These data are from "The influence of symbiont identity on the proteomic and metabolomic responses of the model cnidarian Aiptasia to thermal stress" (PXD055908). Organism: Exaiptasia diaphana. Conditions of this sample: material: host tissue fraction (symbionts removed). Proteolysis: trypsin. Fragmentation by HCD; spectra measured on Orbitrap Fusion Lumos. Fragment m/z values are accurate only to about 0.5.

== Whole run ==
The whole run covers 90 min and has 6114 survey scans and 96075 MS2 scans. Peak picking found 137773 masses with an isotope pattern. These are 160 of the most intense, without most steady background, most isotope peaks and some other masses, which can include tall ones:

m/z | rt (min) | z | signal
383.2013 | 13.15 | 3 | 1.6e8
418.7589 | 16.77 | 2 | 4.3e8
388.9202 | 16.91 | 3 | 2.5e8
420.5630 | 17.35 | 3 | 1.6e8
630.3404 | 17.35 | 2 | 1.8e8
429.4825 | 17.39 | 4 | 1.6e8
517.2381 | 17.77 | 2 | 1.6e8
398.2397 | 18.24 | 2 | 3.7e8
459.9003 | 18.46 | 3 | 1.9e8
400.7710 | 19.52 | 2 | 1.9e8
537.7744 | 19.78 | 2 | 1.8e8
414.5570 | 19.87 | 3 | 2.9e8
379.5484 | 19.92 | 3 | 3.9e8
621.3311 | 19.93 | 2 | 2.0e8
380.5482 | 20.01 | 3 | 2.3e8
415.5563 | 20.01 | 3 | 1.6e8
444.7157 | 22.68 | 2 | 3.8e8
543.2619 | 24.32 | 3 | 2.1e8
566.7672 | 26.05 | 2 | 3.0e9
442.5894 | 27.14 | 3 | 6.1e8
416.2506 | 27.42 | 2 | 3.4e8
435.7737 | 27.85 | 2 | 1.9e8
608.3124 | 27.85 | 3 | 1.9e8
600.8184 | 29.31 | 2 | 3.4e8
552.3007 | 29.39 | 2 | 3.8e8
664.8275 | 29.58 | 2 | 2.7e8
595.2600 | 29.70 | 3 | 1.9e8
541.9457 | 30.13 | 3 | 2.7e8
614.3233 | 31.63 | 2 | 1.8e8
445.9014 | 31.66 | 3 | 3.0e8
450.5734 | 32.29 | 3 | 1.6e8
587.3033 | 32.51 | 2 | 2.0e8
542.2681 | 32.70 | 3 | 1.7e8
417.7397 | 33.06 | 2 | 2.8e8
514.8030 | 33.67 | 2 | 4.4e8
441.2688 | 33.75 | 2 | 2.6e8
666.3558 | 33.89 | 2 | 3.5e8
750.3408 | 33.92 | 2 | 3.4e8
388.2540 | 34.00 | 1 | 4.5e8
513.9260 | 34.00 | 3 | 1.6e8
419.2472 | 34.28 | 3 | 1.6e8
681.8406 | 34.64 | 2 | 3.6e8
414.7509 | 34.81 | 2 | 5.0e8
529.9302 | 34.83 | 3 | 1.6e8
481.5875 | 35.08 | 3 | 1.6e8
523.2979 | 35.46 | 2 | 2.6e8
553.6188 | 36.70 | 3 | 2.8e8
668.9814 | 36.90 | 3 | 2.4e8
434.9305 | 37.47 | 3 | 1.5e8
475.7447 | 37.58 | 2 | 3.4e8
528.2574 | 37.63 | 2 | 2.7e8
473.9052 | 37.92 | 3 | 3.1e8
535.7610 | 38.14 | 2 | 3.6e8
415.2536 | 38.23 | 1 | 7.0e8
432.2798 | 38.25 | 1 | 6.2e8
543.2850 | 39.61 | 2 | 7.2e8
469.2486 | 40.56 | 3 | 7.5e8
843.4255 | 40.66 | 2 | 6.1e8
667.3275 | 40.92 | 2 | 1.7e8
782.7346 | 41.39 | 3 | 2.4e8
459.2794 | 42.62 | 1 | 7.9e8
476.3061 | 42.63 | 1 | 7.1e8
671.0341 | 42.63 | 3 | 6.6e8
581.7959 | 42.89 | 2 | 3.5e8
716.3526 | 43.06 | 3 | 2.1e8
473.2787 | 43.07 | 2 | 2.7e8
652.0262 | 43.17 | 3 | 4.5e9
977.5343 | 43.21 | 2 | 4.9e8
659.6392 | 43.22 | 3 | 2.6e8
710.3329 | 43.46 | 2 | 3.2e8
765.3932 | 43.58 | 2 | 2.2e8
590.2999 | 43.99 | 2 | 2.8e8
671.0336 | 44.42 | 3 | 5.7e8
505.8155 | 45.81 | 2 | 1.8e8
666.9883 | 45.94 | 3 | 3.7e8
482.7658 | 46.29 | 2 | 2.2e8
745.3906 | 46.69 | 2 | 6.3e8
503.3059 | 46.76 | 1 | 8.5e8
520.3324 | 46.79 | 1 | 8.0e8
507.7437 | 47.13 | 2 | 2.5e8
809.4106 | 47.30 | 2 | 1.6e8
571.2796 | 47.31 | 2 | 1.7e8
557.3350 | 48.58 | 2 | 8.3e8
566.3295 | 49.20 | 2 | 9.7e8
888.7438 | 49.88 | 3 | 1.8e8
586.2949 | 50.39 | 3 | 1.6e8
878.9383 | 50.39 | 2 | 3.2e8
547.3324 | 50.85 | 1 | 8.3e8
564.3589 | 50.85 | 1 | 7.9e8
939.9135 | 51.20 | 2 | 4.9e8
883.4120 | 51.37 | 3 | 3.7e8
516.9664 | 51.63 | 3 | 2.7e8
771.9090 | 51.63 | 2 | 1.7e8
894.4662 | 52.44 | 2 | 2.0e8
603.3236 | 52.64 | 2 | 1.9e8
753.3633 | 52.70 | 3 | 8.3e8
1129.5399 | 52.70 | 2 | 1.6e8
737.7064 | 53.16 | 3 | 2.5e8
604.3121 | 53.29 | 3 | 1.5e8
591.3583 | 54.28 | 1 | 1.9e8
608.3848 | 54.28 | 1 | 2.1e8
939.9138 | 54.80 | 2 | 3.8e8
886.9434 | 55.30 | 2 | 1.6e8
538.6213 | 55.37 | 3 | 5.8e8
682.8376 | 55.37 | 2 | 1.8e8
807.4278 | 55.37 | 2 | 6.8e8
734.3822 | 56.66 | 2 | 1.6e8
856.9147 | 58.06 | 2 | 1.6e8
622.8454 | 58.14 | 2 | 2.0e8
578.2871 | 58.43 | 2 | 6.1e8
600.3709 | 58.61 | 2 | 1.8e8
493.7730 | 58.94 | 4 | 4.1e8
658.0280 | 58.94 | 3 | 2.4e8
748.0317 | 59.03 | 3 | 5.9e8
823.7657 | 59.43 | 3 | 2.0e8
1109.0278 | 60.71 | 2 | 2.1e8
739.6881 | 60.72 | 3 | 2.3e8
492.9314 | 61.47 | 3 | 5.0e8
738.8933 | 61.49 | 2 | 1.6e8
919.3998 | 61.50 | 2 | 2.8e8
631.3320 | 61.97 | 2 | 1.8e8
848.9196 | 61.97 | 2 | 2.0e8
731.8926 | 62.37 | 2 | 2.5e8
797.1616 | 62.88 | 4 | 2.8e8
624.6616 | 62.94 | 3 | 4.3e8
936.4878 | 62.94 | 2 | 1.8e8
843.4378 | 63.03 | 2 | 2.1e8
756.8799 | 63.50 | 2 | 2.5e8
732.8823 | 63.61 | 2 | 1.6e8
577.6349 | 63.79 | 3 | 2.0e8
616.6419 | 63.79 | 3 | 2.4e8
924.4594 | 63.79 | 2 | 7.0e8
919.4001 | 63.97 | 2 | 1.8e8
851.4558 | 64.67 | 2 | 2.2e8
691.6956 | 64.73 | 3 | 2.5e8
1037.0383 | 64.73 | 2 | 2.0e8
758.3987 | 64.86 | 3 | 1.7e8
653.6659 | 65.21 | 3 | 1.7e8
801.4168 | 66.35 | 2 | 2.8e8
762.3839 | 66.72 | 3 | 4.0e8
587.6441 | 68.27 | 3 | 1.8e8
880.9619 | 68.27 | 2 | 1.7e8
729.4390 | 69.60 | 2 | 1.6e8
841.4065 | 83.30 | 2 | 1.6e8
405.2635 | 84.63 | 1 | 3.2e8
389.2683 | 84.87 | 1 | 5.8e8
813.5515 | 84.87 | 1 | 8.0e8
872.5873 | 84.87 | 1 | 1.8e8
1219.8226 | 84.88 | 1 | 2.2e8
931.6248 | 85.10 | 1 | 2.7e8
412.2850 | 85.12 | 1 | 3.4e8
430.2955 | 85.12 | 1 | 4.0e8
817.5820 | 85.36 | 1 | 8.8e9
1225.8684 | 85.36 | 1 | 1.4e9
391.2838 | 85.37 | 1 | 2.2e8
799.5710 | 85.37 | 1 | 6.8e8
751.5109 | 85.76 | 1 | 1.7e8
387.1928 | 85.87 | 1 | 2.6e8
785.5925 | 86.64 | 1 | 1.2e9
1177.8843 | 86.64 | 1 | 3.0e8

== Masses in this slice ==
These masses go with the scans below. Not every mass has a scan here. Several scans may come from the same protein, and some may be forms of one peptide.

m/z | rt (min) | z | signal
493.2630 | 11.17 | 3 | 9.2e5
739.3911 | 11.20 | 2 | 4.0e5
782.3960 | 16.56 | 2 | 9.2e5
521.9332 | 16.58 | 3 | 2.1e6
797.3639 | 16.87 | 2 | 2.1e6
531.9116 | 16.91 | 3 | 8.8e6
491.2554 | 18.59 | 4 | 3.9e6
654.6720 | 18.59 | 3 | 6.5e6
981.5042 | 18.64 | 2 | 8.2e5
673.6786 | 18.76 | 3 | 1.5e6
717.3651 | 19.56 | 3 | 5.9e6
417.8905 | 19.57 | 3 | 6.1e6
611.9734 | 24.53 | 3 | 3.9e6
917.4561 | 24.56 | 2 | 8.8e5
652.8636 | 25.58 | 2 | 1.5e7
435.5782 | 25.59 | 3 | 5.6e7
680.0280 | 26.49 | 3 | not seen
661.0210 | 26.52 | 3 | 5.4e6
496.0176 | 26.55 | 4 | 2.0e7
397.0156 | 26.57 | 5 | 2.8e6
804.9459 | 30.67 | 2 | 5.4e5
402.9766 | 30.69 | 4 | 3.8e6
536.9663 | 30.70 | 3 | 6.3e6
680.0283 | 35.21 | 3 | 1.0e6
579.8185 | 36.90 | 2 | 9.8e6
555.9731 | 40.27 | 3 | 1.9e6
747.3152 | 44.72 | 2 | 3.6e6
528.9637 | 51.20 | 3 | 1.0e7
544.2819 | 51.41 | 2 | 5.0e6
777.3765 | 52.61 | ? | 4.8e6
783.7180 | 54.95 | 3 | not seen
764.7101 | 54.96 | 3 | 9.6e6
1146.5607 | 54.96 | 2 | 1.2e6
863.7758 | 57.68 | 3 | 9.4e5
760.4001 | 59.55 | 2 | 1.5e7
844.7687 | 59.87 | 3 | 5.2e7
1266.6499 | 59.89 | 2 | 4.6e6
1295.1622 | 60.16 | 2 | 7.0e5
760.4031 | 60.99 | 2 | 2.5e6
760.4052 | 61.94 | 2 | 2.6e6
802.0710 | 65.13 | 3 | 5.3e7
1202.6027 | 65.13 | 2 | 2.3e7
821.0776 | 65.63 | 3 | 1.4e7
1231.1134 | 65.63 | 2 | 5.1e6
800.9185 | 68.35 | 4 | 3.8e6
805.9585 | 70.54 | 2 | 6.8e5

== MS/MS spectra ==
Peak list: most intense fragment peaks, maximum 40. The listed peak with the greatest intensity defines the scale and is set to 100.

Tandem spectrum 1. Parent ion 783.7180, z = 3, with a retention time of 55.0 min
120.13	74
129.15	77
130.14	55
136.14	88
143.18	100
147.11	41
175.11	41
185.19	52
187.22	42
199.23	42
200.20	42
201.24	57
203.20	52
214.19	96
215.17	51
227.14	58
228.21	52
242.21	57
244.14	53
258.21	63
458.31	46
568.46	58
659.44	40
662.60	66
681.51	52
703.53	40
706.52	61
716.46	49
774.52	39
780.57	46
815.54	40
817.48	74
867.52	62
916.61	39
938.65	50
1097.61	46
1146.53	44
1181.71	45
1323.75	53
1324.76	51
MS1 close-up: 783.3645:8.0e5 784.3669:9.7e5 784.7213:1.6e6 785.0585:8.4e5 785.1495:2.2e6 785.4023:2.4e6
Hits:
  TEDM[Oxidation]ANLTYLNEASVIH[Carbamidomethyl]NLK, probability 35%
Protein: Myosin heavy chain (A0A913XA98), if the peptide is right
Assigned peaks: y1-H2O 129.15, imm(Y) 136.14, y1 147.11, a2 203.20, y2-H2O 242.21, y4 568.46, y5 681.51, b12^2 706.52, y6 780.57, y7 867.52, y8 938.65, y10 1181.71

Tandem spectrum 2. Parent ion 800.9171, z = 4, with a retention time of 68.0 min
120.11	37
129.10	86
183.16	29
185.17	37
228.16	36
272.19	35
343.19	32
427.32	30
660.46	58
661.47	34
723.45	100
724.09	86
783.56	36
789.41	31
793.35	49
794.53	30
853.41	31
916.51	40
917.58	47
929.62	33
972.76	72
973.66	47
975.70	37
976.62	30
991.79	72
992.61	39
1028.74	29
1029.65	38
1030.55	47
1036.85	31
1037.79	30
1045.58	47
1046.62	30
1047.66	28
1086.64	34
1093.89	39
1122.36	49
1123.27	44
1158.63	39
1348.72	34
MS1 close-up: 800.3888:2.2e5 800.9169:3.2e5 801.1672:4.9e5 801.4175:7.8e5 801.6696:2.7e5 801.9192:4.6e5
Hits:
  ELHIGDQISLLPDQHVFEVIQEPISESK, probability 90%
Protein: PBZ-type domain-containing protein (A0A913XU26)
Assigned peaks: imm(F) 120.11, y1-H2O 129.10, y6 660.46, y7 789.41, b7 793.35, b7 isotope 794.53, y8 917.58, y17^2 991.79, y9 1030.55, b18^2 1036.85

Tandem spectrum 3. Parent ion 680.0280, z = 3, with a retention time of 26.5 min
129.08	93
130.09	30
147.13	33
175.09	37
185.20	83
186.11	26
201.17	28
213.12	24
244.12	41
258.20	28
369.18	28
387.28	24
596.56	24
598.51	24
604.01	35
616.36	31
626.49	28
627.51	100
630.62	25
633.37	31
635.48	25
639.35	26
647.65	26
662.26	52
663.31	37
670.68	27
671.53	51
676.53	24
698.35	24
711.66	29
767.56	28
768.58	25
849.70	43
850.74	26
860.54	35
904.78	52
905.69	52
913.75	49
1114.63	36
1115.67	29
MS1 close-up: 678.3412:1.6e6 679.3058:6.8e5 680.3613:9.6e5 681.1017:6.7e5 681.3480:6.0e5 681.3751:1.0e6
Hits:
  VIQYLAHVSGGLSH[Carbamidomethyl]KDEK, probability 30%
Protein: Myosin heavy chain (A0A913XA98), if the peptide is right
Assigned peaks: y1-H2O 129.08, y1 147.13, a2 185.20, b2 213.12, y2-H2O 258.20, y11-H2O^2 598.51, y13^2 711.66, y15^2 849.70, y16^2 or y7 913.75, y10 1114.63, y10 isotope 1115.67

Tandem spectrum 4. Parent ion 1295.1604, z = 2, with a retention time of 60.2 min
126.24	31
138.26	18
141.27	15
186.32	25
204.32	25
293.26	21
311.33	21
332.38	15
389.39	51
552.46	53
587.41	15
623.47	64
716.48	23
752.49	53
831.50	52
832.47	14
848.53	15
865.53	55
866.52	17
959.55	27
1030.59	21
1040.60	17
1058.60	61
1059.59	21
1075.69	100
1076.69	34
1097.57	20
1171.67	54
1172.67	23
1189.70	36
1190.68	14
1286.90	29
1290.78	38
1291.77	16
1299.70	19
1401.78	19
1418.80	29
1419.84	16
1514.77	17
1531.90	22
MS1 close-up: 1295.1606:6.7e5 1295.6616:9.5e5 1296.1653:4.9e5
Hits:
  [Carbamidomethyl]-KSGGSLEDQVIQTNPILEAYGNAK, probability 80%
  K[Carbamidomethyl]SGGSLEDQVIQTNPILEAYGNAK, probability 5%
Protein: Myosin heavy chain (A0A913XA98)
Assigned peaks for the leading candidate: b1 186.32, y3 332.38, y4 389.39, y5 552.46, b6 587.41, y6 623.47, b7 716.48, y7 752.49, b8 831.50, b8 isotope 832.47, y8-NH3 848.53, y8 865.53, y8 isotope 866.52, b9 959.55, a10 1030.59, b10-H2O 1040.60, b10 1058.60, b10 isotope 1059.59, y10 1075.69, y10 isotope 1076.69, b11 1171.67, y11 1189.70, y11 isotope 1190.68, y12 1290.78, y12 isotope 1291.77, b12 1299.70, y13-NH3 1401.78, y13 1418.80, y13 isotope 1419.84, b14 1514.77, y14 1531.90

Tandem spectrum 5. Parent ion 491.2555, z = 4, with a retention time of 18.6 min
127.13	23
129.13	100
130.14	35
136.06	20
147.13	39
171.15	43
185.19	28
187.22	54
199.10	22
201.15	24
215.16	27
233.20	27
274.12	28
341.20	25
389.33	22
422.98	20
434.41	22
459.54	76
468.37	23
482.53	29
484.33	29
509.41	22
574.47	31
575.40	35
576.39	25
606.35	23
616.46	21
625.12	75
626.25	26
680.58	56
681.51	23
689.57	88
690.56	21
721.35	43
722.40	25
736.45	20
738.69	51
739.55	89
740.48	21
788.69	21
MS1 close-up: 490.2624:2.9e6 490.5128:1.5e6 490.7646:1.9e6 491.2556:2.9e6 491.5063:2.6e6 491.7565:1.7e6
Hits:
  GDTLVVETNDGKEETVKK, probability 99%
Protein: Myosin heavy chain (A0A913XA98)
Assigned peaks: y1-H2O 129.13, y1 147.13, b3 274.12, y10^2 574.47, b12-H2O^2 or b17^3 606.35, y11^2 625.12, y12^2 689.57, y13^2 738.69, y14^2 788.69

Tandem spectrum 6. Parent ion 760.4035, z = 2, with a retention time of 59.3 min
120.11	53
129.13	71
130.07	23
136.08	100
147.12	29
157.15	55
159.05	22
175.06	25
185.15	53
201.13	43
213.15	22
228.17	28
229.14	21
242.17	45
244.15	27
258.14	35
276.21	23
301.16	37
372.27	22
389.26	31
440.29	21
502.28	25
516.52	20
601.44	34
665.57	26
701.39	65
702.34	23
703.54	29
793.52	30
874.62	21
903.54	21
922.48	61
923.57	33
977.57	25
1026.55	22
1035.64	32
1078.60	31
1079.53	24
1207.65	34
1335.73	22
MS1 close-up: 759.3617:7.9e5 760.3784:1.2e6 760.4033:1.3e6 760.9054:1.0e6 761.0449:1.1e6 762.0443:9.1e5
Hits:
  LAGAD[Carbamidomethyl]IEQYLLEK, probability 90%
Protein: Myosin heavy chain (A0A913XA98)
Assigned peaks: y1-H2O 129.13, imm(Y) 136.08, y1 147.12, a2 157.15, b2 185.15, b3 242.17, y2-H2O 258.14, y2 276.21, y3-NH3 372.27, y3 389.26, y4 502.28, y5 665.57, y6 793.52, y7 922.48, y7 isotope 923.57, y8 1035.64, y9 1207.65, y11 1335.73

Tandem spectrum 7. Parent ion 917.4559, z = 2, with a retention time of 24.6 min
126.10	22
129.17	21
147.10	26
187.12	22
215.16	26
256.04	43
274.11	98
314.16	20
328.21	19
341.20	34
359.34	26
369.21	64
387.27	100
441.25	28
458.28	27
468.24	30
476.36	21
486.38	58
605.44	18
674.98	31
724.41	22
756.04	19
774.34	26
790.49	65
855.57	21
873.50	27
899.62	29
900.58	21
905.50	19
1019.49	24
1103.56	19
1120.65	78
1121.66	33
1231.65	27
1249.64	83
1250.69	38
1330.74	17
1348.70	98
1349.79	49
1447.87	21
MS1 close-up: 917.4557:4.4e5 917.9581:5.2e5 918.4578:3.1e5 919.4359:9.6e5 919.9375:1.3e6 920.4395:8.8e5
Relative to scan 5, the neutral mass is about 128.10 Da lighter. The peaks in common include scan 5's b3 and y1. Shifted by that mass, divided by the ion's charge: that scan's y13^2 to 674.98 (y12^2 here), y14^2 to 724.41 (y13^2 here).
Hits:
  GDTLVVETNDGKEETVK, probability 99%
Protein: Myosin heavy chain (A0A913XA98)
Assigned peaks: y1-H2O 129.17, y1 147.10, b3-H2O 256.04, b3 274.11, a4 359.34, b4-H2O 369.21, b4 387.27, a5 or y4-H2O 458.28, b5-H2O 468.24, y4 476.36, b5 486.38, y5 605.44, y12^2 674.98, y13^2 724.41, y7 790.49, y8 905.50, y9 1019.49, y10-NH3 1103.56, y10 1120.65, y10 isotope 1121.66, y11-H2O 1231.65, y11 1249.64, y11 isotope 1250.69, y12-H2O or a13 1330.74, y12 1348.70, y12 isotope 1349.79, y13 1447.87

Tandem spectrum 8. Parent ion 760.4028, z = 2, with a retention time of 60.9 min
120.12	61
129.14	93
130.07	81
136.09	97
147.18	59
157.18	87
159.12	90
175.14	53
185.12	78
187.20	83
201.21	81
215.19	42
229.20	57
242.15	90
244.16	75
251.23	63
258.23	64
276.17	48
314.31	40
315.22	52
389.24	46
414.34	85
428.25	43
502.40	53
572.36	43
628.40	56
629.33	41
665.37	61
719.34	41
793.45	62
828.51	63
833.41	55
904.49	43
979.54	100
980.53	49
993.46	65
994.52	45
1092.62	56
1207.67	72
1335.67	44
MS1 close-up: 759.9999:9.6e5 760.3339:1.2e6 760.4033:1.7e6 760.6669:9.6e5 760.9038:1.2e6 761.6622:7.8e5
The same precursor as scan 6, but 2 min later. A modification may sit on another residue here, which would move the fragments between the two sites. Shared peaks include scan 6's y1, y2, y3, y4, y5, y6, y9 and y11.
Hits:
  LAGADIE[Carbamidomethyl]QYLLEK, probability 90%
Protein: Myosin heavy chain (A0A913XA98)
Assigned peaks: y1-H2O 129.14, imm(Y) 136.09, y1 147.18, a2 157.18, b2 185.12, b3 242.15, y2 276.17, y3 389.24, b5 428.25, y4 502.40, y5 665.37, y6 793.45, y7 979.54, y7 isotope 980.53, y8 1092.62, y9 1207.67, y11 1335.67

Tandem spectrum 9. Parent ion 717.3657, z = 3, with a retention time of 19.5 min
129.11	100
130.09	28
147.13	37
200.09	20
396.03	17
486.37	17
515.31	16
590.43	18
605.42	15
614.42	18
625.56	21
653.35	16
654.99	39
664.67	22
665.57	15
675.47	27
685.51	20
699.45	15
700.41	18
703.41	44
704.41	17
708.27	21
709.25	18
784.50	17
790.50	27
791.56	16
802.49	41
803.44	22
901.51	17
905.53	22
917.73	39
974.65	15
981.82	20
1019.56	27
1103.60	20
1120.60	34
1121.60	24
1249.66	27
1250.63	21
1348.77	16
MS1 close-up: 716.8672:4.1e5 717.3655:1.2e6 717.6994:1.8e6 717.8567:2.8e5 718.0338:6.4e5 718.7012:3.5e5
Compared with scan 7, the neutral mass is about 316.18 Da heavier. Recurring here: scan 7's y1, y5, y7, y8, y9, y10, y11 and y12. Moved by the same mass: that scan's b3 to 590.43 (b6 here), b4 to 703.41 (b7 here), b5 to 802.49 (b8 here).
Hits:
  STKGDTLVVETNDGKEETVK, probability 99%
Protein: Myosin heavy chain (A0A913XA98)
Assigned peaks: y1-H2O 129.11, y1 147.13, y7^2 396.03, b6 590.43, y5 605.42, b12-H2O^2 614.42, y11^2 625.56, y18^3 654.99, b14-H2O^2 700.41, b7 703.41, b7 isotope 704.41, b8-H2O 784.50, y7 790.50, y7 isotope 791.56, b8 802.49, b8 isotope 803.44, b9 901.51, y8 905.53, y17^2 917.73, y18^2 981.82, y9 1019.56, y10-NH3 or a11 1103.60, y10 1120.60, y10 isotope 1121.60, y11 1249.66, y11 isotope 1250.63, y12 1348.77

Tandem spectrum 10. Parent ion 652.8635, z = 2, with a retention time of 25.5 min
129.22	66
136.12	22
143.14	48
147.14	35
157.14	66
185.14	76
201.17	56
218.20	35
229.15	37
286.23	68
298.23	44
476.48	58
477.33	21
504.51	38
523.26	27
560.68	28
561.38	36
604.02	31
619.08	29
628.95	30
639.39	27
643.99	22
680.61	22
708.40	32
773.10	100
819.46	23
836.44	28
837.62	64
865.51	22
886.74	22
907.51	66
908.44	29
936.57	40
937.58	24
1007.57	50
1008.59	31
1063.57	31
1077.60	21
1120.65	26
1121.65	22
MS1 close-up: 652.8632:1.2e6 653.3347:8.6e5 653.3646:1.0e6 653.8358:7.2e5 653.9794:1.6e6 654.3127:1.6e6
Hits:
  ALLAANKEFEAK, probability 99%
Protein: Myosin heavy chain (A0A913XA98)
Assigned peaks: y1-H2O 129.22, y1 147.14, a2 157.14, b2 185.14, y2-NH3 201.17, y2 218.20, b3 298.23, y9^2 504.51, precursor-H2O^2 643.99, y7 865.51, y8 936.57, y8 isotope 937.58, y9 1007.57, y9 isotope 1008.59, y10 1120.65, y10 isotope 1121.65

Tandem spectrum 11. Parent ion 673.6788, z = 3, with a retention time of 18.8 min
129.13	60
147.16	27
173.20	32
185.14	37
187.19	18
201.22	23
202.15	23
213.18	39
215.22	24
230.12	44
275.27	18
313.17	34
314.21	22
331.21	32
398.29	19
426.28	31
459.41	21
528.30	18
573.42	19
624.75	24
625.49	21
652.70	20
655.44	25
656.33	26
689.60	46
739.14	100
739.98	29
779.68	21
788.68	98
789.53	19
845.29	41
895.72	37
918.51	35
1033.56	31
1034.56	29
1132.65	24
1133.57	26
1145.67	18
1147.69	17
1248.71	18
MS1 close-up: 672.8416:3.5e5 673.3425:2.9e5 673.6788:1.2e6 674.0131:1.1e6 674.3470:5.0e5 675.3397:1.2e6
Hits:
  GD[Carbamidomethyl]TLVVETNDGKEETVKK, probability 35%
  [Carbamidomethyl]-GDTLVVETNDGKEETVKK, probability 25%
Protein: Myosin heavy chain (A0A913XA98), if the peptide is right
Assigned peaks for the leading candidate: y1-H2O 129.13, y1 147.16, b2 230.12, y2 275.27, b3-H2O 313.17, b3 331.21, b4-H2O 426.28, y11^2 624.75, y12^2 689.60, y13^2 739.14, y14-H2O^2 779.68, y14^2 788.68, y15^2 845.29, y16^2 895.72, y8 918.51, y9 1033.56, y10 1147.69, y11 1248.71

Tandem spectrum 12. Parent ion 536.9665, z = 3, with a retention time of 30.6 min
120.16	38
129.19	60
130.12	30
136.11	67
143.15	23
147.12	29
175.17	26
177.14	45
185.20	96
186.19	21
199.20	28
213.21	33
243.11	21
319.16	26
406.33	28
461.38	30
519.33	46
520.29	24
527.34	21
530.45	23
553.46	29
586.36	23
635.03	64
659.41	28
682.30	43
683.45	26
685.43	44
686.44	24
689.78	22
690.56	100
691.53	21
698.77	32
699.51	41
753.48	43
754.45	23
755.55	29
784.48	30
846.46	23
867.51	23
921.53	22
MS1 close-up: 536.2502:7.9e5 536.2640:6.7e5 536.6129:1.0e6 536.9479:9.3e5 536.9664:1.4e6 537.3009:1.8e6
Hits:
  VIQYLAHVSGGLSHK, probability 99%
Protein: Myosin heavy chain (A0A913XA98)
Assigned peaks: y1-H2O 129.19, imm(Y) 136.11, y1 147.12, a2 185.20, b2 213.21, y9^2 461.38, y11^2 553.46, y12^2 635.03, y7 685.43, y7 isotope 686.44, y13^2 698.77, y14^2 755.55, y8 784.48, y9 921.53

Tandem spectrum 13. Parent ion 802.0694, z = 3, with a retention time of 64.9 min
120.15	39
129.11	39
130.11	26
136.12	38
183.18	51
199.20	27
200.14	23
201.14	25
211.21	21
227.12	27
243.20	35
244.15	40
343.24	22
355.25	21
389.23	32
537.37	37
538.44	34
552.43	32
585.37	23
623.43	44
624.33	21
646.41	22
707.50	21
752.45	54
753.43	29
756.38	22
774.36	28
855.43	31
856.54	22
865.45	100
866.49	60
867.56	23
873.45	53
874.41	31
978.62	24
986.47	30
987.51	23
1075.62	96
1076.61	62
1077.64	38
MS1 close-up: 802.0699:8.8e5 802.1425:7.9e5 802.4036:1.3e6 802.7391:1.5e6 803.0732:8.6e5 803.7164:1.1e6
Hits:
  SGGSLEDQVIQTNPILEAYGNAK, probability 99%
Protein: Myosin heavy chain (A0A913XA98)
Assigned peaks: y1-H2O 129.11, imm(Y) 136.12, y2-NH3 201.14, y4 389.23, y5 552.43, y6 623.43, y6 isotope 624.33, y7 752.45, y7 isotope 753.43, b8-H2O 756.38, b8 774.36, b9-H2O 855.43, b9-H2O isotope 856.54, y8 865.45, y8 isotope 866.49, b9 873.45, b9 isotope 874.41, y9 978.62, b10 986.47, b10 isotope 987.51, y10 1075.62, y10 isotope 1076.61

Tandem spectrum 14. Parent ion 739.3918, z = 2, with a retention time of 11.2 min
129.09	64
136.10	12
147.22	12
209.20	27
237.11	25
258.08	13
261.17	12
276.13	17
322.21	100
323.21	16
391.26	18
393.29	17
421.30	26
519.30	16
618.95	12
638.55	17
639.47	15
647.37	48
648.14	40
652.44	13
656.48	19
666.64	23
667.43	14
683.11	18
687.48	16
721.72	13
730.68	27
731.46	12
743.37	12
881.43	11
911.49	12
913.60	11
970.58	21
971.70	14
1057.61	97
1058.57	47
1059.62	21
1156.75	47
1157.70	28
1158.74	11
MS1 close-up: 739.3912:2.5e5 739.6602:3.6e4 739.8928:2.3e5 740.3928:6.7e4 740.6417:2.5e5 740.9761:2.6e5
Hits:
  LAHVSGGLSHKDEK, probability 99%
Protein: Myosin heavy chain (A0A913XA98)
Assigned peaks: y1-H2O 129.09, y1 147.22, y2 276.13, b3 322.21, y3 391.26, a4 393.29, b4 421.30, y4 519.30, y12^2 647.37, y5 656.48, b13^2 666.64, y13^2 683.11, precursor-H2O^2 730.68, y6 743.37, y8 913.60, y9 970.58, y9 isotope 971.70, y10 1057.61, y10 isotope 1058.57, y11 1156.75, y11 isotope 1157.70

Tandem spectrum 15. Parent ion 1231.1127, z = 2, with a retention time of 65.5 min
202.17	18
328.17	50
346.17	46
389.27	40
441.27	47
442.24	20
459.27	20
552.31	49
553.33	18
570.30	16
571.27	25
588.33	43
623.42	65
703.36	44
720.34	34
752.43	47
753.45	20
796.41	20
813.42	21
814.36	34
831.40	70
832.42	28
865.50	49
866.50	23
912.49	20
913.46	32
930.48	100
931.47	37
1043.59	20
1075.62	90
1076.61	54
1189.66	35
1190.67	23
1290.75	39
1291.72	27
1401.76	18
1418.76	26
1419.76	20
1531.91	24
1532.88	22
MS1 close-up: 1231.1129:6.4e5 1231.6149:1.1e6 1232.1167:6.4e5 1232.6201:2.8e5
Compared with scan 13, this peptide measures about 57.02 Da heavier. Recurring here: that scan's y4, y5, y6, y7, y8 and y10. Moved by the same mass: that scan's b8 to 831.40, b9 to 930.48, b10 to 1043.59.
Hits:
  [Carbamidomethyl]-SGGSLEDQVIQTNPILEAYGNAK, probability 50%
Protein: Myosin heavy chain (A0A913XA98), if the peptide is right
Assigned peaks: b2 202.17, b4-H2O 328.17, b4 346.17, y4 389.27, b5-H2O 441.27, b5 459.27, y5 552.31, y5 isotope 553.33, b6-H2O 570.30, b6-NH3 571.27, b6 588.33, y6 623.42, b7 703.36, y7 752.43, y7 isotope 753.45, b8-H2O 813.42, b8-NH3 814.36, b8 831.40, b8 isotope 832.42, y8 865.50, y8 isotope 866.50, b9-H2O 912.49, b9-NH3 913.46, b9 930.48, b9 isotope 931.47, b10 1043.59, y10 1075.62, y10 isotope 1076.61, y11 1189.66, y11 isotope 1190.67, y12 1290.75, y12 isotope 1291.72, y13-NH3 1401.76, y13 1418.76, y13 isotope 1419.76, y14 1531.91, y14 isotope 1532.88

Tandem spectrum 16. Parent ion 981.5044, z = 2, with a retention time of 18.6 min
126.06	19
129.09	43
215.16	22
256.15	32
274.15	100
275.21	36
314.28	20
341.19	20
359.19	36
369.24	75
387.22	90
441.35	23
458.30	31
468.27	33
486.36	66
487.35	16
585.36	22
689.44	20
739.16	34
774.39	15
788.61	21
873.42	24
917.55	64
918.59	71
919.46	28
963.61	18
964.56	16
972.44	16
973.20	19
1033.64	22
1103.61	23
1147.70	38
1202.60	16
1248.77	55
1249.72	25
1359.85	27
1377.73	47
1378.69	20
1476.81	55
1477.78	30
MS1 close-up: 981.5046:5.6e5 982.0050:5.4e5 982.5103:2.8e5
Same neutral mass as scan 5, in a different charge state and at about the same time. Recurring here: that scan's b3, y12^2, y13^2 and y14^2.
Hits:
  GDTLVVETNDGKEETVKK, probability 99%
Protein: Myosin heavy chain (A0A913XA98)
Assigned peaks: y1-H2O 129.09, b3-H2O 256.15, b3 274.15, b4-H2O 369.24, b4 387.22, a5 or y4-NH3 458.30, b5-H2O 468.27, b5 486.36, b5 isotope 487.35, b6 585.36, y12^2 689.44, y13^2 739.16, y14^2 788.61, y8 918.59, y8 isotope 919.46, precursor-H2O^2 972.44, y9 1033.64, y10 1147.70, y11 1248.77, y11 isotope 1249.72, y12 1377.73, y12 isotope 1378.69, y13 1476.81, y13 isotope 1477.78

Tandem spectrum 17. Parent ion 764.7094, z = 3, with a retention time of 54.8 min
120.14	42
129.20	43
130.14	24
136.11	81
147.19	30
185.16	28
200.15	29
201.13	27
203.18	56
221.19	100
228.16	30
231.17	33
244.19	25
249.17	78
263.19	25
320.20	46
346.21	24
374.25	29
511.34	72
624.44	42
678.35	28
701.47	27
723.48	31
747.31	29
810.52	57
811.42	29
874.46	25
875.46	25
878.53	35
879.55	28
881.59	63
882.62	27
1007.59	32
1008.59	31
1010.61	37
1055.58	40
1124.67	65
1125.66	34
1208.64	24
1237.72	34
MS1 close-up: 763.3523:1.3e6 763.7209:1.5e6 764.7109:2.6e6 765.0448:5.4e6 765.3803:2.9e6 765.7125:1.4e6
Hits:
  TEDM[Oxidation]ANLTYLNEASVIHNLK, probability 99%
Protein: Myosin heavy chain (A0A913XA98)
Assigned peaks: y1-H2O 129.20, imm(Y) 136.11, y1 147.19, a2 203.18, b2 231.17, b3 346.21, y3 374.25, y4 511.34, y5 624.44, b6 678.35, y6 723.48, y7 810.52, y7 isotope 811.42, b8-H2O 874.46, y8 881.59, y8 isotope 882.62, y9 1010.61, b9 1055.58, y10 1124.67, y10 isotope 1125.66, y11 1237.72

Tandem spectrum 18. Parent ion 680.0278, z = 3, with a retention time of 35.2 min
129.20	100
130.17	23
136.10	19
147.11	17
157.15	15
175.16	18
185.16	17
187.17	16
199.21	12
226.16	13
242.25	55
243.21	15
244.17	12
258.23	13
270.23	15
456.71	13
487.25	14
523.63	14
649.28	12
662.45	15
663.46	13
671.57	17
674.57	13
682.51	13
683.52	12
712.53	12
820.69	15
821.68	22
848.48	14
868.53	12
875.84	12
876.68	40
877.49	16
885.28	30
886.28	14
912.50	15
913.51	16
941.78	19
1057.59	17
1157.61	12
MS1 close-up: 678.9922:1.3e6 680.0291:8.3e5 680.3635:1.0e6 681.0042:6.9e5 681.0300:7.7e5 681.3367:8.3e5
Hits:
  [Carbamidomethyl]-VIQYLAHVSGGLSHKDEK, probability 40%
Protein: Myosin heavy chain (A0A913XA98), if the peptide is right
Assigned peaks: a1 or y1-H2O 129.20, imm(Y) 136.10, y1 147.11, b1 157.15, a2 242.25, y2-H2O 258.23, b2 270.23, y16^2 885.28, y8 913.51, y17^2 941.78, y10 1057.59

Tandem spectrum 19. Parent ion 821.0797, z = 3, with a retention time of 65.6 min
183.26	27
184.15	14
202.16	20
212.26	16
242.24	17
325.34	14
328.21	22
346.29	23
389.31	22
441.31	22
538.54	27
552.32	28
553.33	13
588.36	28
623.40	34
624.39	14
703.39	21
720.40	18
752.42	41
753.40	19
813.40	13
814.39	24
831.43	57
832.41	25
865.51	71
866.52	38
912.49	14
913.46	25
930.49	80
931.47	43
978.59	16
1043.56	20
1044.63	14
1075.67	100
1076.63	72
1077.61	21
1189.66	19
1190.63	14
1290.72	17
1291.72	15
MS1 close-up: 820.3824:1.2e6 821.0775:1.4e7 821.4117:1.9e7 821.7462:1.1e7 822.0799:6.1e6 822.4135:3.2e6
Relative to scan 13, this peptide measures about 57.03 Da heavier. Recurring here: scan 13's y4, y5, y6, y7, y8, y9 and y10. Shifted by that mass: that scan's b8 to 831.43, b9 to 930.49, b10 to 1043.56.
Hits:
  [Carbamidomethyl]-SGGSLEDQVIQTNPILEAYGNAK, probability 60%
Protein: Myosin heavy chain (A0A913XA98), if the peptide is right
Assigned peaks: b2 202.16, b4-H2O 328.21, b4 346.29, y4 389.31, b5-H2O 441.31, y10^2 538.54, y5 552.32, y5 isotope 553.33, b6 588.36, y6 623.40, y6 isotope 624.39, b7 703.39, y7 752.42, y7 isotope 753.40, b8-H2O 813.40, b8-NH3 814.39, b8 831.43, b8 isotope 832.41, y8 865.51, y8 isotope 866.52, b9-H2O 912.49, b9-NH3 913.46, b9 930.49, b9 isotope 931.47, y9 978.59, b10 1043.56, b10 isotope 1044.63, y10 1075.67, y10 isotope 1076.63, y11 1189.66, y11 isotope 1190.63, y12 1290.72, y12 isotope 1291.72

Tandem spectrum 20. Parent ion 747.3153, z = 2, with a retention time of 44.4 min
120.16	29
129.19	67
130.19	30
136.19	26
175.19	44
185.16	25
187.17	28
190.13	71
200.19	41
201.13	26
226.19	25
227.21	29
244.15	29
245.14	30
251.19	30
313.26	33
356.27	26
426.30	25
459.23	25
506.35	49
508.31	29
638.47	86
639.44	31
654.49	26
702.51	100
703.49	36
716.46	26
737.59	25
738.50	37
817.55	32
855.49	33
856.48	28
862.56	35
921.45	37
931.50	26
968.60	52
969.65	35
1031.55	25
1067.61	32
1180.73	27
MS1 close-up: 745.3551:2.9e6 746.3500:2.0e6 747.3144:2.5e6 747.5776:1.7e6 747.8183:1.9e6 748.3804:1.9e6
Hits:
  [Acetyl]-M[Oxidation]EDENDPVAM[Oxidation]LR, probability 99%
Protein: Myosin heavy chain (A0A913XA98)
Assigned peaks: y1 175.19, b1 190.13, y4 506.35, y6 702.51, y6 isotope 703.49, precursor-H2O^2 738.50, y7 817.55, y8 931.50

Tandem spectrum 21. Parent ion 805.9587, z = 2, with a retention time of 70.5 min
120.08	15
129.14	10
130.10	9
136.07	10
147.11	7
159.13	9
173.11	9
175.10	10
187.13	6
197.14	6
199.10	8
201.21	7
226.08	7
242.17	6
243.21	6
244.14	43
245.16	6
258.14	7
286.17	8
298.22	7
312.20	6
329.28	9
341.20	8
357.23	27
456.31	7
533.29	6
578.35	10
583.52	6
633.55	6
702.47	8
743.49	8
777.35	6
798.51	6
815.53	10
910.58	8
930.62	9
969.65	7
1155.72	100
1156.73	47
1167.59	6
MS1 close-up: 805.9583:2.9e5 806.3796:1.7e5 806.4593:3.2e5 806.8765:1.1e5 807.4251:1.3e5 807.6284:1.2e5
Hits:
  DGALVPQDITISLLR, probability 99%
Protein: adenylate kinase (A0A913Y6P1)
Assigned peaks: b2 173.11, y1 175.10, b3-H2O 226.08, b3 244.14, a4 329.28, b4 357.23, b5 456.31, y10^2 578.35, y5-H2O 583.52, y6 702.47, y7-NH3 798.51, y7 815.53, y8 930.62, y10 1155.72, y10 isotope 1156.73

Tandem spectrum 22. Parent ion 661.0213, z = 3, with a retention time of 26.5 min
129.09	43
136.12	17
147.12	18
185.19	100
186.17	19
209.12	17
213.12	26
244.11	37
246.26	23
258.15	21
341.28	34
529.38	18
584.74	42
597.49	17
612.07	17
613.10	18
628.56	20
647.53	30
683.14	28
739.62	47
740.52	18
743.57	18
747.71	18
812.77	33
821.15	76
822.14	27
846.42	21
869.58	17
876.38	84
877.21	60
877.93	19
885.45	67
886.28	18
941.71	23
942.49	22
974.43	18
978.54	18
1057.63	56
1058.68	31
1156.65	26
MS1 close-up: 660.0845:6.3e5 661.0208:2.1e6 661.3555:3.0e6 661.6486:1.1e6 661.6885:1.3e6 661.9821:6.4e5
Compared with scan 12, this peptide measures about 372.16 Da heavier. Shared peaks include that scan's b2 and y1. Shifted by that mass, divided by the ion's charge: scan 12's y7 to 1057.63 (y10 here), y8 to 1156.65 (y11 here), y9^2 to 647.53 (y12^2 here), y11^2 to 739.62 (y14^2 here), y12^2 to 821.15 (y15^2 here).
Hits:
  VIQYLAHVSGGLSHKDEK, probability 99%
Protein: Myosin heavy chain (A0A913XA98)
Assigned peaks: y1-H2O 129.09, imm(Y) 136.12, y1 147.12, a2 185.19, b2 213.12, y2-H2O 258.15, b3 341.28, y10^2 529.38, y12^2 647.53, y13^2 683.14, y14^2 739.62, y6 743.57, y15^2 821.15, y17^2 941.71, y10 1057.63, y10 isotope 1058.68, y11 1156.65

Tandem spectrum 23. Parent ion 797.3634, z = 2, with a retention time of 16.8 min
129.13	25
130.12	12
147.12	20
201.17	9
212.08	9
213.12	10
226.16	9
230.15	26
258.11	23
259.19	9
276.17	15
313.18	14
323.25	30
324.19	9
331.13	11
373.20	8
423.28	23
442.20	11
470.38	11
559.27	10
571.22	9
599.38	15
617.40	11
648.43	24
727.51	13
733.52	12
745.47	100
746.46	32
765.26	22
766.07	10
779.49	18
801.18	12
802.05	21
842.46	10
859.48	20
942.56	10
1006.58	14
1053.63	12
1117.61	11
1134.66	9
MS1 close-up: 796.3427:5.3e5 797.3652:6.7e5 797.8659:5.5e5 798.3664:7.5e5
Hits:
  DNTEQM[Oxidation]NPPKFEK, probability 99%
Protein: Myosin heavy chain (A0A913XA98)
Assigned peaks: y1-H2O 129.13, y1 147.12, b2-H2O 212.08, b2-NH3 213.12, b2 230.15, y2-H2O 258.11, y2 276.17, b3-H2O 313.18, b3 331.13, y6^2 373.20, y3 423.28, b4-H2O 442.20, b5-NH3 571.22, y5 648.43, y6-H2O 727.51, y6 745.47, y6 isotope 746.46, y7-NH3 842.46, y7 859.48, y8 1006.58, y9-NH3 1117.61, y9 1134.66

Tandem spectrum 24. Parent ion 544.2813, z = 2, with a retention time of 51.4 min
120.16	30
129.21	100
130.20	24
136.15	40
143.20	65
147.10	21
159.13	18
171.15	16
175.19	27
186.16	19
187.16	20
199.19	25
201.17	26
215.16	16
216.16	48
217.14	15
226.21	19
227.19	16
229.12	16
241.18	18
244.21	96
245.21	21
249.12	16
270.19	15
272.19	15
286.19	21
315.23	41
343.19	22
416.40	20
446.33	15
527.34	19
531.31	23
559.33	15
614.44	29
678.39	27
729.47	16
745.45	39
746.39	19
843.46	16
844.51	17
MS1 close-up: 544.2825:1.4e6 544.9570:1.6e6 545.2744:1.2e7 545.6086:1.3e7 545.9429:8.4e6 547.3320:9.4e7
Hits:
  [Carbamidomethyl]-WVWISDPK, probability 75%
Protein: Myosin heavy chain (A0A913XA98), if the peptide is right
Assigned peaks: y1-H2O 129.21, y1 147.10, imm(W) 159.13, a1 216.16, y2-H2O 226.21, y2 244.21, a2 315.23, b2 343.19, y4 446.33, y5 559.33, b5 729.47, y6 745.45, y6 isotope 746.39, y7 844.51

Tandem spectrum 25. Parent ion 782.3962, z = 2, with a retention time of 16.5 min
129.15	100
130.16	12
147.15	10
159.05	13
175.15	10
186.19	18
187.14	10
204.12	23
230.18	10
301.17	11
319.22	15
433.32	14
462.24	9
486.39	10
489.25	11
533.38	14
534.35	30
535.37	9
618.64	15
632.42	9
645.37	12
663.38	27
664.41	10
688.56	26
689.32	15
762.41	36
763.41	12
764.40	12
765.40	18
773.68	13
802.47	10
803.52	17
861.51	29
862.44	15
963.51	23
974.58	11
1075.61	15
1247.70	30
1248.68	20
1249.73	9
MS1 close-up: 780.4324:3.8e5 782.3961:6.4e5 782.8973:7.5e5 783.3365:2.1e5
Relative to scan 9, this peptide measures about 586.30 Da lighter. The peaks in common include that scan's b8 and y1. Shifted by that mass: scan 9's y7 to 204.12 (y2 here), y8 to 319.22 (y3 here), y9 to 433.32 (y4 here), y10 to 534.35 (y5 here), y11 to 663.38 (y6 here).
Hits:
  STKGDTLVVETNDGK, probability 99%
Protein: Myosin heavy chain (A0A913XA98)
Assigned peaks: y1-H2O 129.15, y1 147.15, y2-H2O 186.19, y2 204.12, y3-H2O 301.17, y3 319.22, y4 433.32, b5 489.25, y5 534.35, y5 isotope 535.37, y6-H2O 645.37, y6 663.38, y6 isotope 664.41, y13^2 688.56, y7 762.41, y7 isotope 763.41, precursor-H2O^2 773.68, b8 802.47, y8 861.51, y8 isotope 862.44, y9 974.58, y10 1075.61, y12 1247.70, y12 isotope 1248.68

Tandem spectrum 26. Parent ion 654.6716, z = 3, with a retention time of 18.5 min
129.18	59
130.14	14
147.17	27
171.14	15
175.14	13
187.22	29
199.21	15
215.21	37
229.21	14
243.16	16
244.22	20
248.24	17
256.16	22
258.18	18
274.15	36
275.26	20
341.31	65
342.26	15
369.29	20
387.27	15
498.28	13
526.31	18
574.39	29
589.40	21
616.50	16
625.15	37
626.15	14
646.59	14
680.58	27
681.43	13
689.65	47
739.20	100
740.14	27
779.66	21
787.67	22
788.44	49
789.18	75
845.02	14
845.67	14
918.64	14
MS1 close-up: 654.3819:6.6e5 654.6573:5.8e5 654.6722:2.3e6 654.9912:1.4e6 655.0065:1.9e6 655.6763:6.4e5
The same neutral mass as scan 5, at another charge and at about the same time. Shared peaks include scan 5's b3, y1, y10^2, y11^2, y12^2 and y14^2.
Hits:
  GDTLVVETNDGKEETVKK, probability 99%
Protein: Myosin heavy chain (A0A913XA98)
Assigned peaks: y1-H2O 129.18, y1 147.17, b3-H2O 256.16, y2-NH3 258.18, b3 274.15, b4-H2O 369.29, b4 387.27, y14^3 526.31, y10^2 574.39, y11^2 625.15, y12^2 689.65, y13^2 739.20, y14-H2O^2 779.66, y14^2 788.44, y8 918.64

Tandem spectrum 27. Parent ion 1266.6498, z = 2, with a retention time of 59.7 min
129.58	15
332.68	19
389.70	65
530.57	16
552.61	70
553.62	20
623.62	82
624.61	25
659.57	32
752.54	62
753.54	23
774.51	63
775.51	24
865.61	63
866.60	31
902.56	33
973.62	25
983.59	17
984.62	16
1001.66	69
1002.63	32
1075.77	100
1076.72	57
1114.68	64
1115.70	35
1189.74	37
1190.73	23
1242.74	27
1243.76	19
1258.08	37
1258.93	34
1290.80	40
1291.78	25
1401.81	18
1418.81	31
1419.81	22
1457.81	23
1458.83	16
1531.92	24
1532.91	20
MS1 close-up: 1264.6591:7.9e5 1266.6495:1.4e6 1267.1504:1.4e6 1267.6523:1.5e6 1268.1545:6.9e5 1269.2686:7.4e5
Relative to scan 13, this peptide measures about 128.10 Da heavier. The peaks in common include scan 13's y5, y6, y7, y8 and y10. Shifted by that mass: that scan's b8 to 902.56 (b9 here), b9 to 1001.66 (b10 here), b10 to 1114.68 (b11 here).
Hits:
  KSGGSLEDQVIQTNPILEAYGNAK, probability 99%
Protein: Myosin heavy chain (A0A913XA98)
Assigned peaks: b6 530.57, y5 552.61, y5 isotope 553.62, y6 623.62, y6 isotope 624.61, b7 659.57, y7 752.54, y7 isotope 753.54, b8 774.51, b8 isotope 775.51, y8 865.61, y8 isotope 866.60, b9 902.56, a10 973.62, b10-H2O 983.59, b10 1001.66, b10 isotope 1002.63, y10 1075.77, y10 isotope 1076.72, b11 1114.68, b11 isotope 1115.70, y11 1189.74, y11 isotope 1190.73, b12 1242.74, b12 isotope 1243.76, precursor-H2O^2 1258.08, y12 1290.80, y12 isotope 1291.78, y13-NH3 1401.81, y13 1418.81, y13 isotope 1419.81, b14 1457.81, b14 isotope 1458.83, y14 1531.92, y14 isotope 1532.91

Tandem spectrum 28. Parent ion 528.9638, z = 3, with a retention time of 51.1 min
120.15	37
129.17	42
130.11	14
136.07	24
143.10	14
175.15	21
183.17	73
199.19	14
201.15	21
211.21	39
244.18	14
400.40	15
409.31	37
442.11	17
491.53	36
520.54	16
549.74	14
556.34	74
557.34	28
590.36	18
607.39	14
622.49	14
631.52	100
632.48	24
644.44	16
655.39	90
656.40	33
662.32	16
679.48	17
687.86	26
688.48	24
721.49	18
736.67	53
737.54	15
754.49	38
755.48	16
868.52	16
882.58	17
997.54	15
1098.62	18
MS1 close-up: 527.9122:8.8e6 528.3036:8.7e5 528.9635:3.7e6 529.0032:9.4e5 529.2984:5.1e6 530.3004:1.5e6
Hits:
  LPIYTDKVVFAYR, probability 99%
Protein: Myosin heavy chain (A0A913XA98)
Assigned peaks: imm(F) 120.15, imm(Y) 136.07, y1 175.15, a2 183.17, b2 211.21, b4^2 244.18, y3 409.31, y7^2 442.11, y12^3 491.53, y9^2 549.74, y4 556.34, y4 isotope 557.34, y10-H2O^2 622.49, y10^2 631.52, y5 655.39, y5 isotope 656.40, y11^2 687.86, y12^2 736.67, y6 754.49, y6 isotope 755.48, y7 882.58, y8 997.54, y9 1098.62

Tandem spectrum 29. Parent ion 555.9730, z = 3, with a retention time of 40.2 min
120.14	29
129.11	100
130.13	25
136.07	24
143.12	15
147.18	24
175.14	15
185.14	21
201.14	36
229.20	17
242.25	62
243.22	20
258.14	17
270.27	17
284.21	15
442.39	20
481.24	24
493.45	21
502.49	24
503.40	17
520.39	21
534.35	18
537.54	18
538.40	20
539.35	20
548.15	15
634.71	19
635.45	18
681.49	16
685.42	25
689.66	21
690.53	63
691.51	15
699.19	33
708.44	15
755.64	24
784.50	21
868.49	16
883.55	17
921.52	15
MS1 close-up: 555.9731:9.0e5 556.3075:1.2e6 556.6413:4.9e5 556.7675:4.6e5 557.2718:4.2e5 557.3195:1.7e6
Against scan 12, the neutral mass is about 57.02 Da heavier. Shared peaks include that scan's y1, y7, y8, y9, y13^2 and y14^2. Shifted by that mass: scan 12's b2 to 270.27.
Hits:
  [Carbamidomethyl]-VIQYLAHVSGGLSHK, probability 75%
Protein: Myosin heavy chain (A0A913XA98), if the peptide is right
Assigned peaks: a1 or y1-H2O 129.11, imm(Y) 136.07, y1 147.18, a2 242.25, b2 270.27, y2 284.21, y7 685.42, y13^2 699.19, y14^2 755.64, y8 784.50, y9 921.52

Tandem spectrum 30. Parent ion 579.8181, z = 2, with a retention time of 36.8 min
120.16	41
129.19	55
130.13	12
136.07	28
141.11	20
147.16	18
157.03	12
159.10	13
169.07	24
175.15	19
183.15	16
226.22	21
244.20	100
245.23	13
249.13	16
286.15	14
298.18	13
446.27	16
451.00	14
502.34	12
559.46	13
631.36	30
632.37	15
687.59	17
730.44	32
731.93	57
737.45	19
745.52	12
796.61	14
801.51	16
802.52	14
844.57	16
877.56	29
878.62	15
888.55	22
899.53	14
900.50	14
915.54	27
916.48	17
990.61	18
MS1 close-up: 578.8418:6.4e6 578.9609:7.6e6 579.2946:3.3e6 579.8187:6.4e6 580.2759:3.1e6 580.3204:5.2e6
Hits:
  KWVWISDPK, probability 99%
Protein: Myosin heavy chain (A0A913XA98)
Assigned peaks: y1-H2O 129.19, y1 147.16, imm(W) 159.10, y2-H2O 226.22, y2 244.20, b2-NH3 298.18, y4 446.27, y5 559.46, y6 745.52, y7 844.57, b7 915.54, b7 isotope 916.48

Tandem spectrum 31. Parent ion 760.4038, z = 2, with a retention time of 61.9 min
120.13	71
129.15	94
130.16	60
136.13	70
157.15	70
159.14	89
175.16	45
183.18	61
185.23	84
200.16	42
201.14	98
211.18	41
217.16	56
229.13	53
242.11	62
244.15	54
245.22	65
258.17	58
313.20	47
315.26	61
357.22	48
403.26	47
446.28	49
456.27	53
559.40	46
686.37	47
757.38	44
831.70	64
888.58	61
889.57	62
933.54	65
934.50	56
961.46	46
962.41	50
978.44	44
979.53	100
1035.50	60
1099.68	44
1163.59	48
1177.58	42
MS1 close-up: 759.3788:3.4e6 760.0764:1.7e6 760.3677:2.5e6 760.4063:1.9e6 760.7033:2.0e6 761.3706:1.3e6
The same precursor as scan 8. A modification may sit on another residue here, which would move the fragments between the two sites. Shared peaks include scan 8's b2, b3 and y7.
Hits:
  LAGADIEQYLLE[Carbamidomethyl]K, probability 70%
Protein: Myosin heavy chain (A0A913XA98), if the peptide is right
Assigned peaks: y1-H2O 129.15, imm(Y) 136.13, a2 157.15, b2 185.23, b3 242.11, b4 313.20, y3 446.28, y4 559.40, b9 961.46, y7 979.53

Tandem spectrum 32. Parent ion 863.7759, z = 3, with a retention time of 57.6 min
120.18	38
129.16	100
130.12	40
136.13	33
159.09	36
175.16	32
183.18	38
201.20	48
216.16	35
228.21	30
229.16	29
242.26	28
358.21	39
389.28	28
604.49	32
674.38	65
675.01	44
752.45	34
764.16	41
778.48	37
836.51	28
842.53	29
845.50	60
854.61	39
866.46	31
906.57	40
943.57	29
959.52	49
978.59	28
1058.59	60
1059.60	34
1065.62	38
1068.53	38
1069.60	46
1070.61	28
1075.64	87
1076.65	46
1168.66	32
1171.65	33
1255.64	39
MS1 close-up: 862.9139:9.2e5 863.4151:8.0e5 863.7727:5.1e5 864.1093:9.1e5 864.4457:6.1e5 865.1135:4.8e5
Hits:
  KSGGSLE[Carbamidomethyl]DQVIQTNPILEAYGNAK, probability 15%
  [Carbamidomethyl]-KSGGSLEDQVIQTNPILEAYGNAK, probability 15%
  KSGGSLED[Carbamidomethyl]QVIQTNPILEAYGNAK, probability 10%
Protein: Myosin heavy chain (A0A913XA98), if the peptide is right
Assigned peaks for the leading candidate: y1-H2O 129.16, imm(Y) 136.13, b2 216.16, y4 389.28, y7 752.45, b9 959.52, y9 978.59, b10 1058.59, b10 isotope 1059.60, y10 1075.64, y10 isotope 1076.65, b11 1171.65

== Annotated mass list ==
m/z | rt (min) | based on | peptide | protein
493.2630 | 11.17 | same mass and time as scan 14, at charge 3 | LAHVSGGLSHKDEK | Myosin heavy chain (A0A913XA98)
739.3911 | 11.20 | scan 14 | LAHVSGGLSHKDEK | Myosin heavy chain (A0A913XA98)
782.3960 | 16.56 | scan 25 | STKGDTLVVETNDGK | Myosin heavy chain (A0A913XA98)
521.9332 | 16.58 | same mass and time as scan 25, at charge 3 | STKGDTLVVETNDGK | Myosin heavy chain (A0A913XA98)
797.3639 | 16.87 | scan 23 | DNTEQM[Oxidation]NPPKFEK | Myosin heavy chain (A0A913XA98)
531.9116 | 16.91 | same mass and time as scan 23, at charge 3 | DNTEQM[Oxidation]NPPKFEK | Myosin heavy chain (A0A913XA98)
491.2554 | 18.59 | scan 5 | GDTLVVETNDGKEETVKK | Myosin heavy chain (A0A913XA98)
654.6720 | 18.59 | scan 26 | GDTLVVETNDGKEETVKK | Myosin heavy chain (A0A913XA98)
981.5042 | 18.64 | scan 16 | GDTLVVETNDGKEETVKK | Myosin heavy chain (A0A913XA98)
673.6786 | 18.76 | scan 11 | GD[Carbamidomethyl]TLVVETNDGKEETVKK (only a guess) | Myosin heavy chain (A0A913XA98), if the peptide is right
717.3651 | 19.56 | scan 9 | STKGDTLVVETNDGKEETVK | Myosin heavy chain (A0A913XA98)
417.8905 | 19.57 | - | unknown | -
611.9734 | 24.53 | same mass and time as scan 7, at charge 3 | GDTLVVETNDGKEETVK | Myosin heavy chain (A0A913XA98)
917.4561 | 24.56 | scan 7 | GDTLVVETNDGKEETVK | Myosin heavy chain (A0A913XA98)
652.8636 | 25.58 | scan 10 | ALLAANKEFEAK | Myosin heavy chain (A0A913XA98)
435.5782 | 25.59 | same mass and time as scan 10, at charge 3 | ALLAANKEFEAK | Myosin heavy chain (A0A913XA98)
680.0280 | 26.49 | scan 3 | VIQYLAHVSGGLSH[Carbamidomethyl]KDEK (only a guess) | Myosin heavy chain (A0A913XA98), if the peptide is right
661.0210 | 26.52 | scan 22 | VIQYLAHVSGGLSHKDEK | Myosin heavy chain (A0A913XA98)
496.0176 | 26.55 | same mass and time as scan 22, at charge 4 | VIQYLAHVSGGLSHKDEK | Myosin heavy chain (A0A913XA98)
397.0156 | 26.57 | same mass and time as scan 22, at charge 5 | VIQYLAHVSGGLSHKDEK | Myosin heavy chain (A0A913XA98)
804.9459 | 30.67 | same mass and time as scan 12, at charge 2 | VIQYLAHVSGGLSHK | Myosin heavy chain (A0A913XA98)
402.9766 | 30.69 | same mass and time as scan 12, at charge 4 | VIQYLAHVSGGLSHK | Myosin heavy chain (A0A913XA98)
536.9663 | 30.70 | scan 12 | VIQYLAHVSGGLSHK | Myosin heavy chain (A0A913XA98)
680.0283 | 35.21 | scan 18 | [Carbamidomethyl]-VIQYLAHVSGGLSHKDEK (only a guess) | Myosin heavy chain (A0A913XA98), if the peptide is right
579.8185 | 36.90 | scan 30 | KWVWISDPK | Myosin heavy chain (A0A913XA98)
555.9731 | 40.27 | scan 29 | [Carbamidomethyl]-VIQYLAHVSGGLSHK (uncertain) | Myosin heavy chain (A0A913XA98), if the peptide is right
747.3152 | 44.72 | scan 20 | [Acetyl]-M[Oxidation]EDENDPVAM[Oxidation]LR | Myosin heavy chain (A0A913XA98)
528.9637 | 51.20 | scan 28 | LPIYTDKVVFAYR | Myosin heavy chain (A0A913XA98)
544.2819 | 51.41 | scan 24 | [Carbamidomethyl]-WVWISDPK (uncertain) | Myosin heavy chain (A0A913XA98), if the peptide is right
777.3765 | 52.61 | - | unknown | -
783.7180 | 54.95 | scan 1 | TEDM[Oxidation]ANLTYLNEASVIH[Carbamidomethyl]NLK (only a guess) | Myosin heavy chain (A0A913XA98), if the peptide is right
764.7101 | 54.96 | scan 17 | TEDM[Oxidation]ANLTYLNEASVIHNLK | Myosin heavy chain (A0A913XA98)
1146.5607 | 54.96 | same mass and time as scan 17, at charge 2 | TEDM[Oxidation]ANLTYLNEASVIHNLK | Myosin heavy chain (A0A913XA98)
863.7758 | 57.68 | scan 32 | KSGGSLE[Carbamidomethyl]DQVIQTNPILEAYGNAK (only a guess) | Myosin heavy chain (A0A913XA98), if the peptide is right
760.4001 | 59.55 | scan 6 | LAGAD[Carbamidomethyl]IEQYLLEK | Myosin heavy chain (A0A913XA98)
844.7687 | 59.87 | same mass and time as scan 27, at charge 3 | KSGGSLEDQVIQTNPILEAYGNAK | Myosin heavy chain (A0A913XA98)
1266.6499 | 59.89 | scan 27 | KSGGSLEDQVIQTNPILEAYGNAK | Myosin heavy chain (A0A913XA98)
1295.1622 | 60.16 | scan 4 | [Carbamidomethyl]-KSGGSLEDQVIQTNPILEAYGNAK (site uncertain) | Myosin heavy chain (A0A913XA98)
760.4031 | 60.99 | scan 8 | LAGADIE[Carbamidomethyl]QYLLEK | Myosin heavy chain (A0A913XA98)
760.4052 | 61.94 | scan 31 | LAGADIEQYLLE[Carbamidomethyl]K (uncertain) | Myosin heavy chain (A0A913XA98), if the peptide is right
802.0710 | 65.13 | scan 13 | SGGSLEDQVIQTNPILEAYGNAK | Myosin heavy chain (A0A913XA98)
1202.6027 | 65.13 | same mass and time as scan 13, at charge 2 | SGGSLEDQVIQTNPILEAYGNAK | Myosin heavy chain (A0A913XA98)
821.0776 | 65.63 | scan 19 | [Carbamidomethyl]-SGGSLEDQVIQTNPILEAYGNAK (uncertain) | Myosin heavy chain (A0A913XA98), if the peptide is right
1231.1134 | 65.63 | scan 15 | [Carbamidomethyl]-SGGSLEDQVIQTNPILEAYGNAK (uncertain) | Myosin heavy chain (A0A913XA98), if the peptide is right
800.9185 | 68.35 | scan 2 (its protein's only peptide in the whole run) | ELHIGDQISLLPDQHVFEVIQEPISESK | PBZ-type domain-containing protein (A0A913XU26) (rests on one peptide)
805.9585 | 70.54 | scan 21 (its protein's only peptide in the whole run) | DGALVPQDITISLLR | adenylate kinase (A0A913Y6P1) (rests on one peptide)

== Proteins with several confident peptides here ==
- Scans 4, 5, 6, 7, 8, 9, 10, 12, 13, 14, 16, 17, 20, 22, 23, 25, 26, 27, 28 and 30: 16 peptides of Myosin heavy chain (A0A913XA98). These scans cover residues 1-12, 17-37, 47-100, 125-137, 185-226 and 250-262 of its 1944 residues. Scans 1, 3, 11, 15, 18, 19, 24, 29, 31 and 32 may belong here too.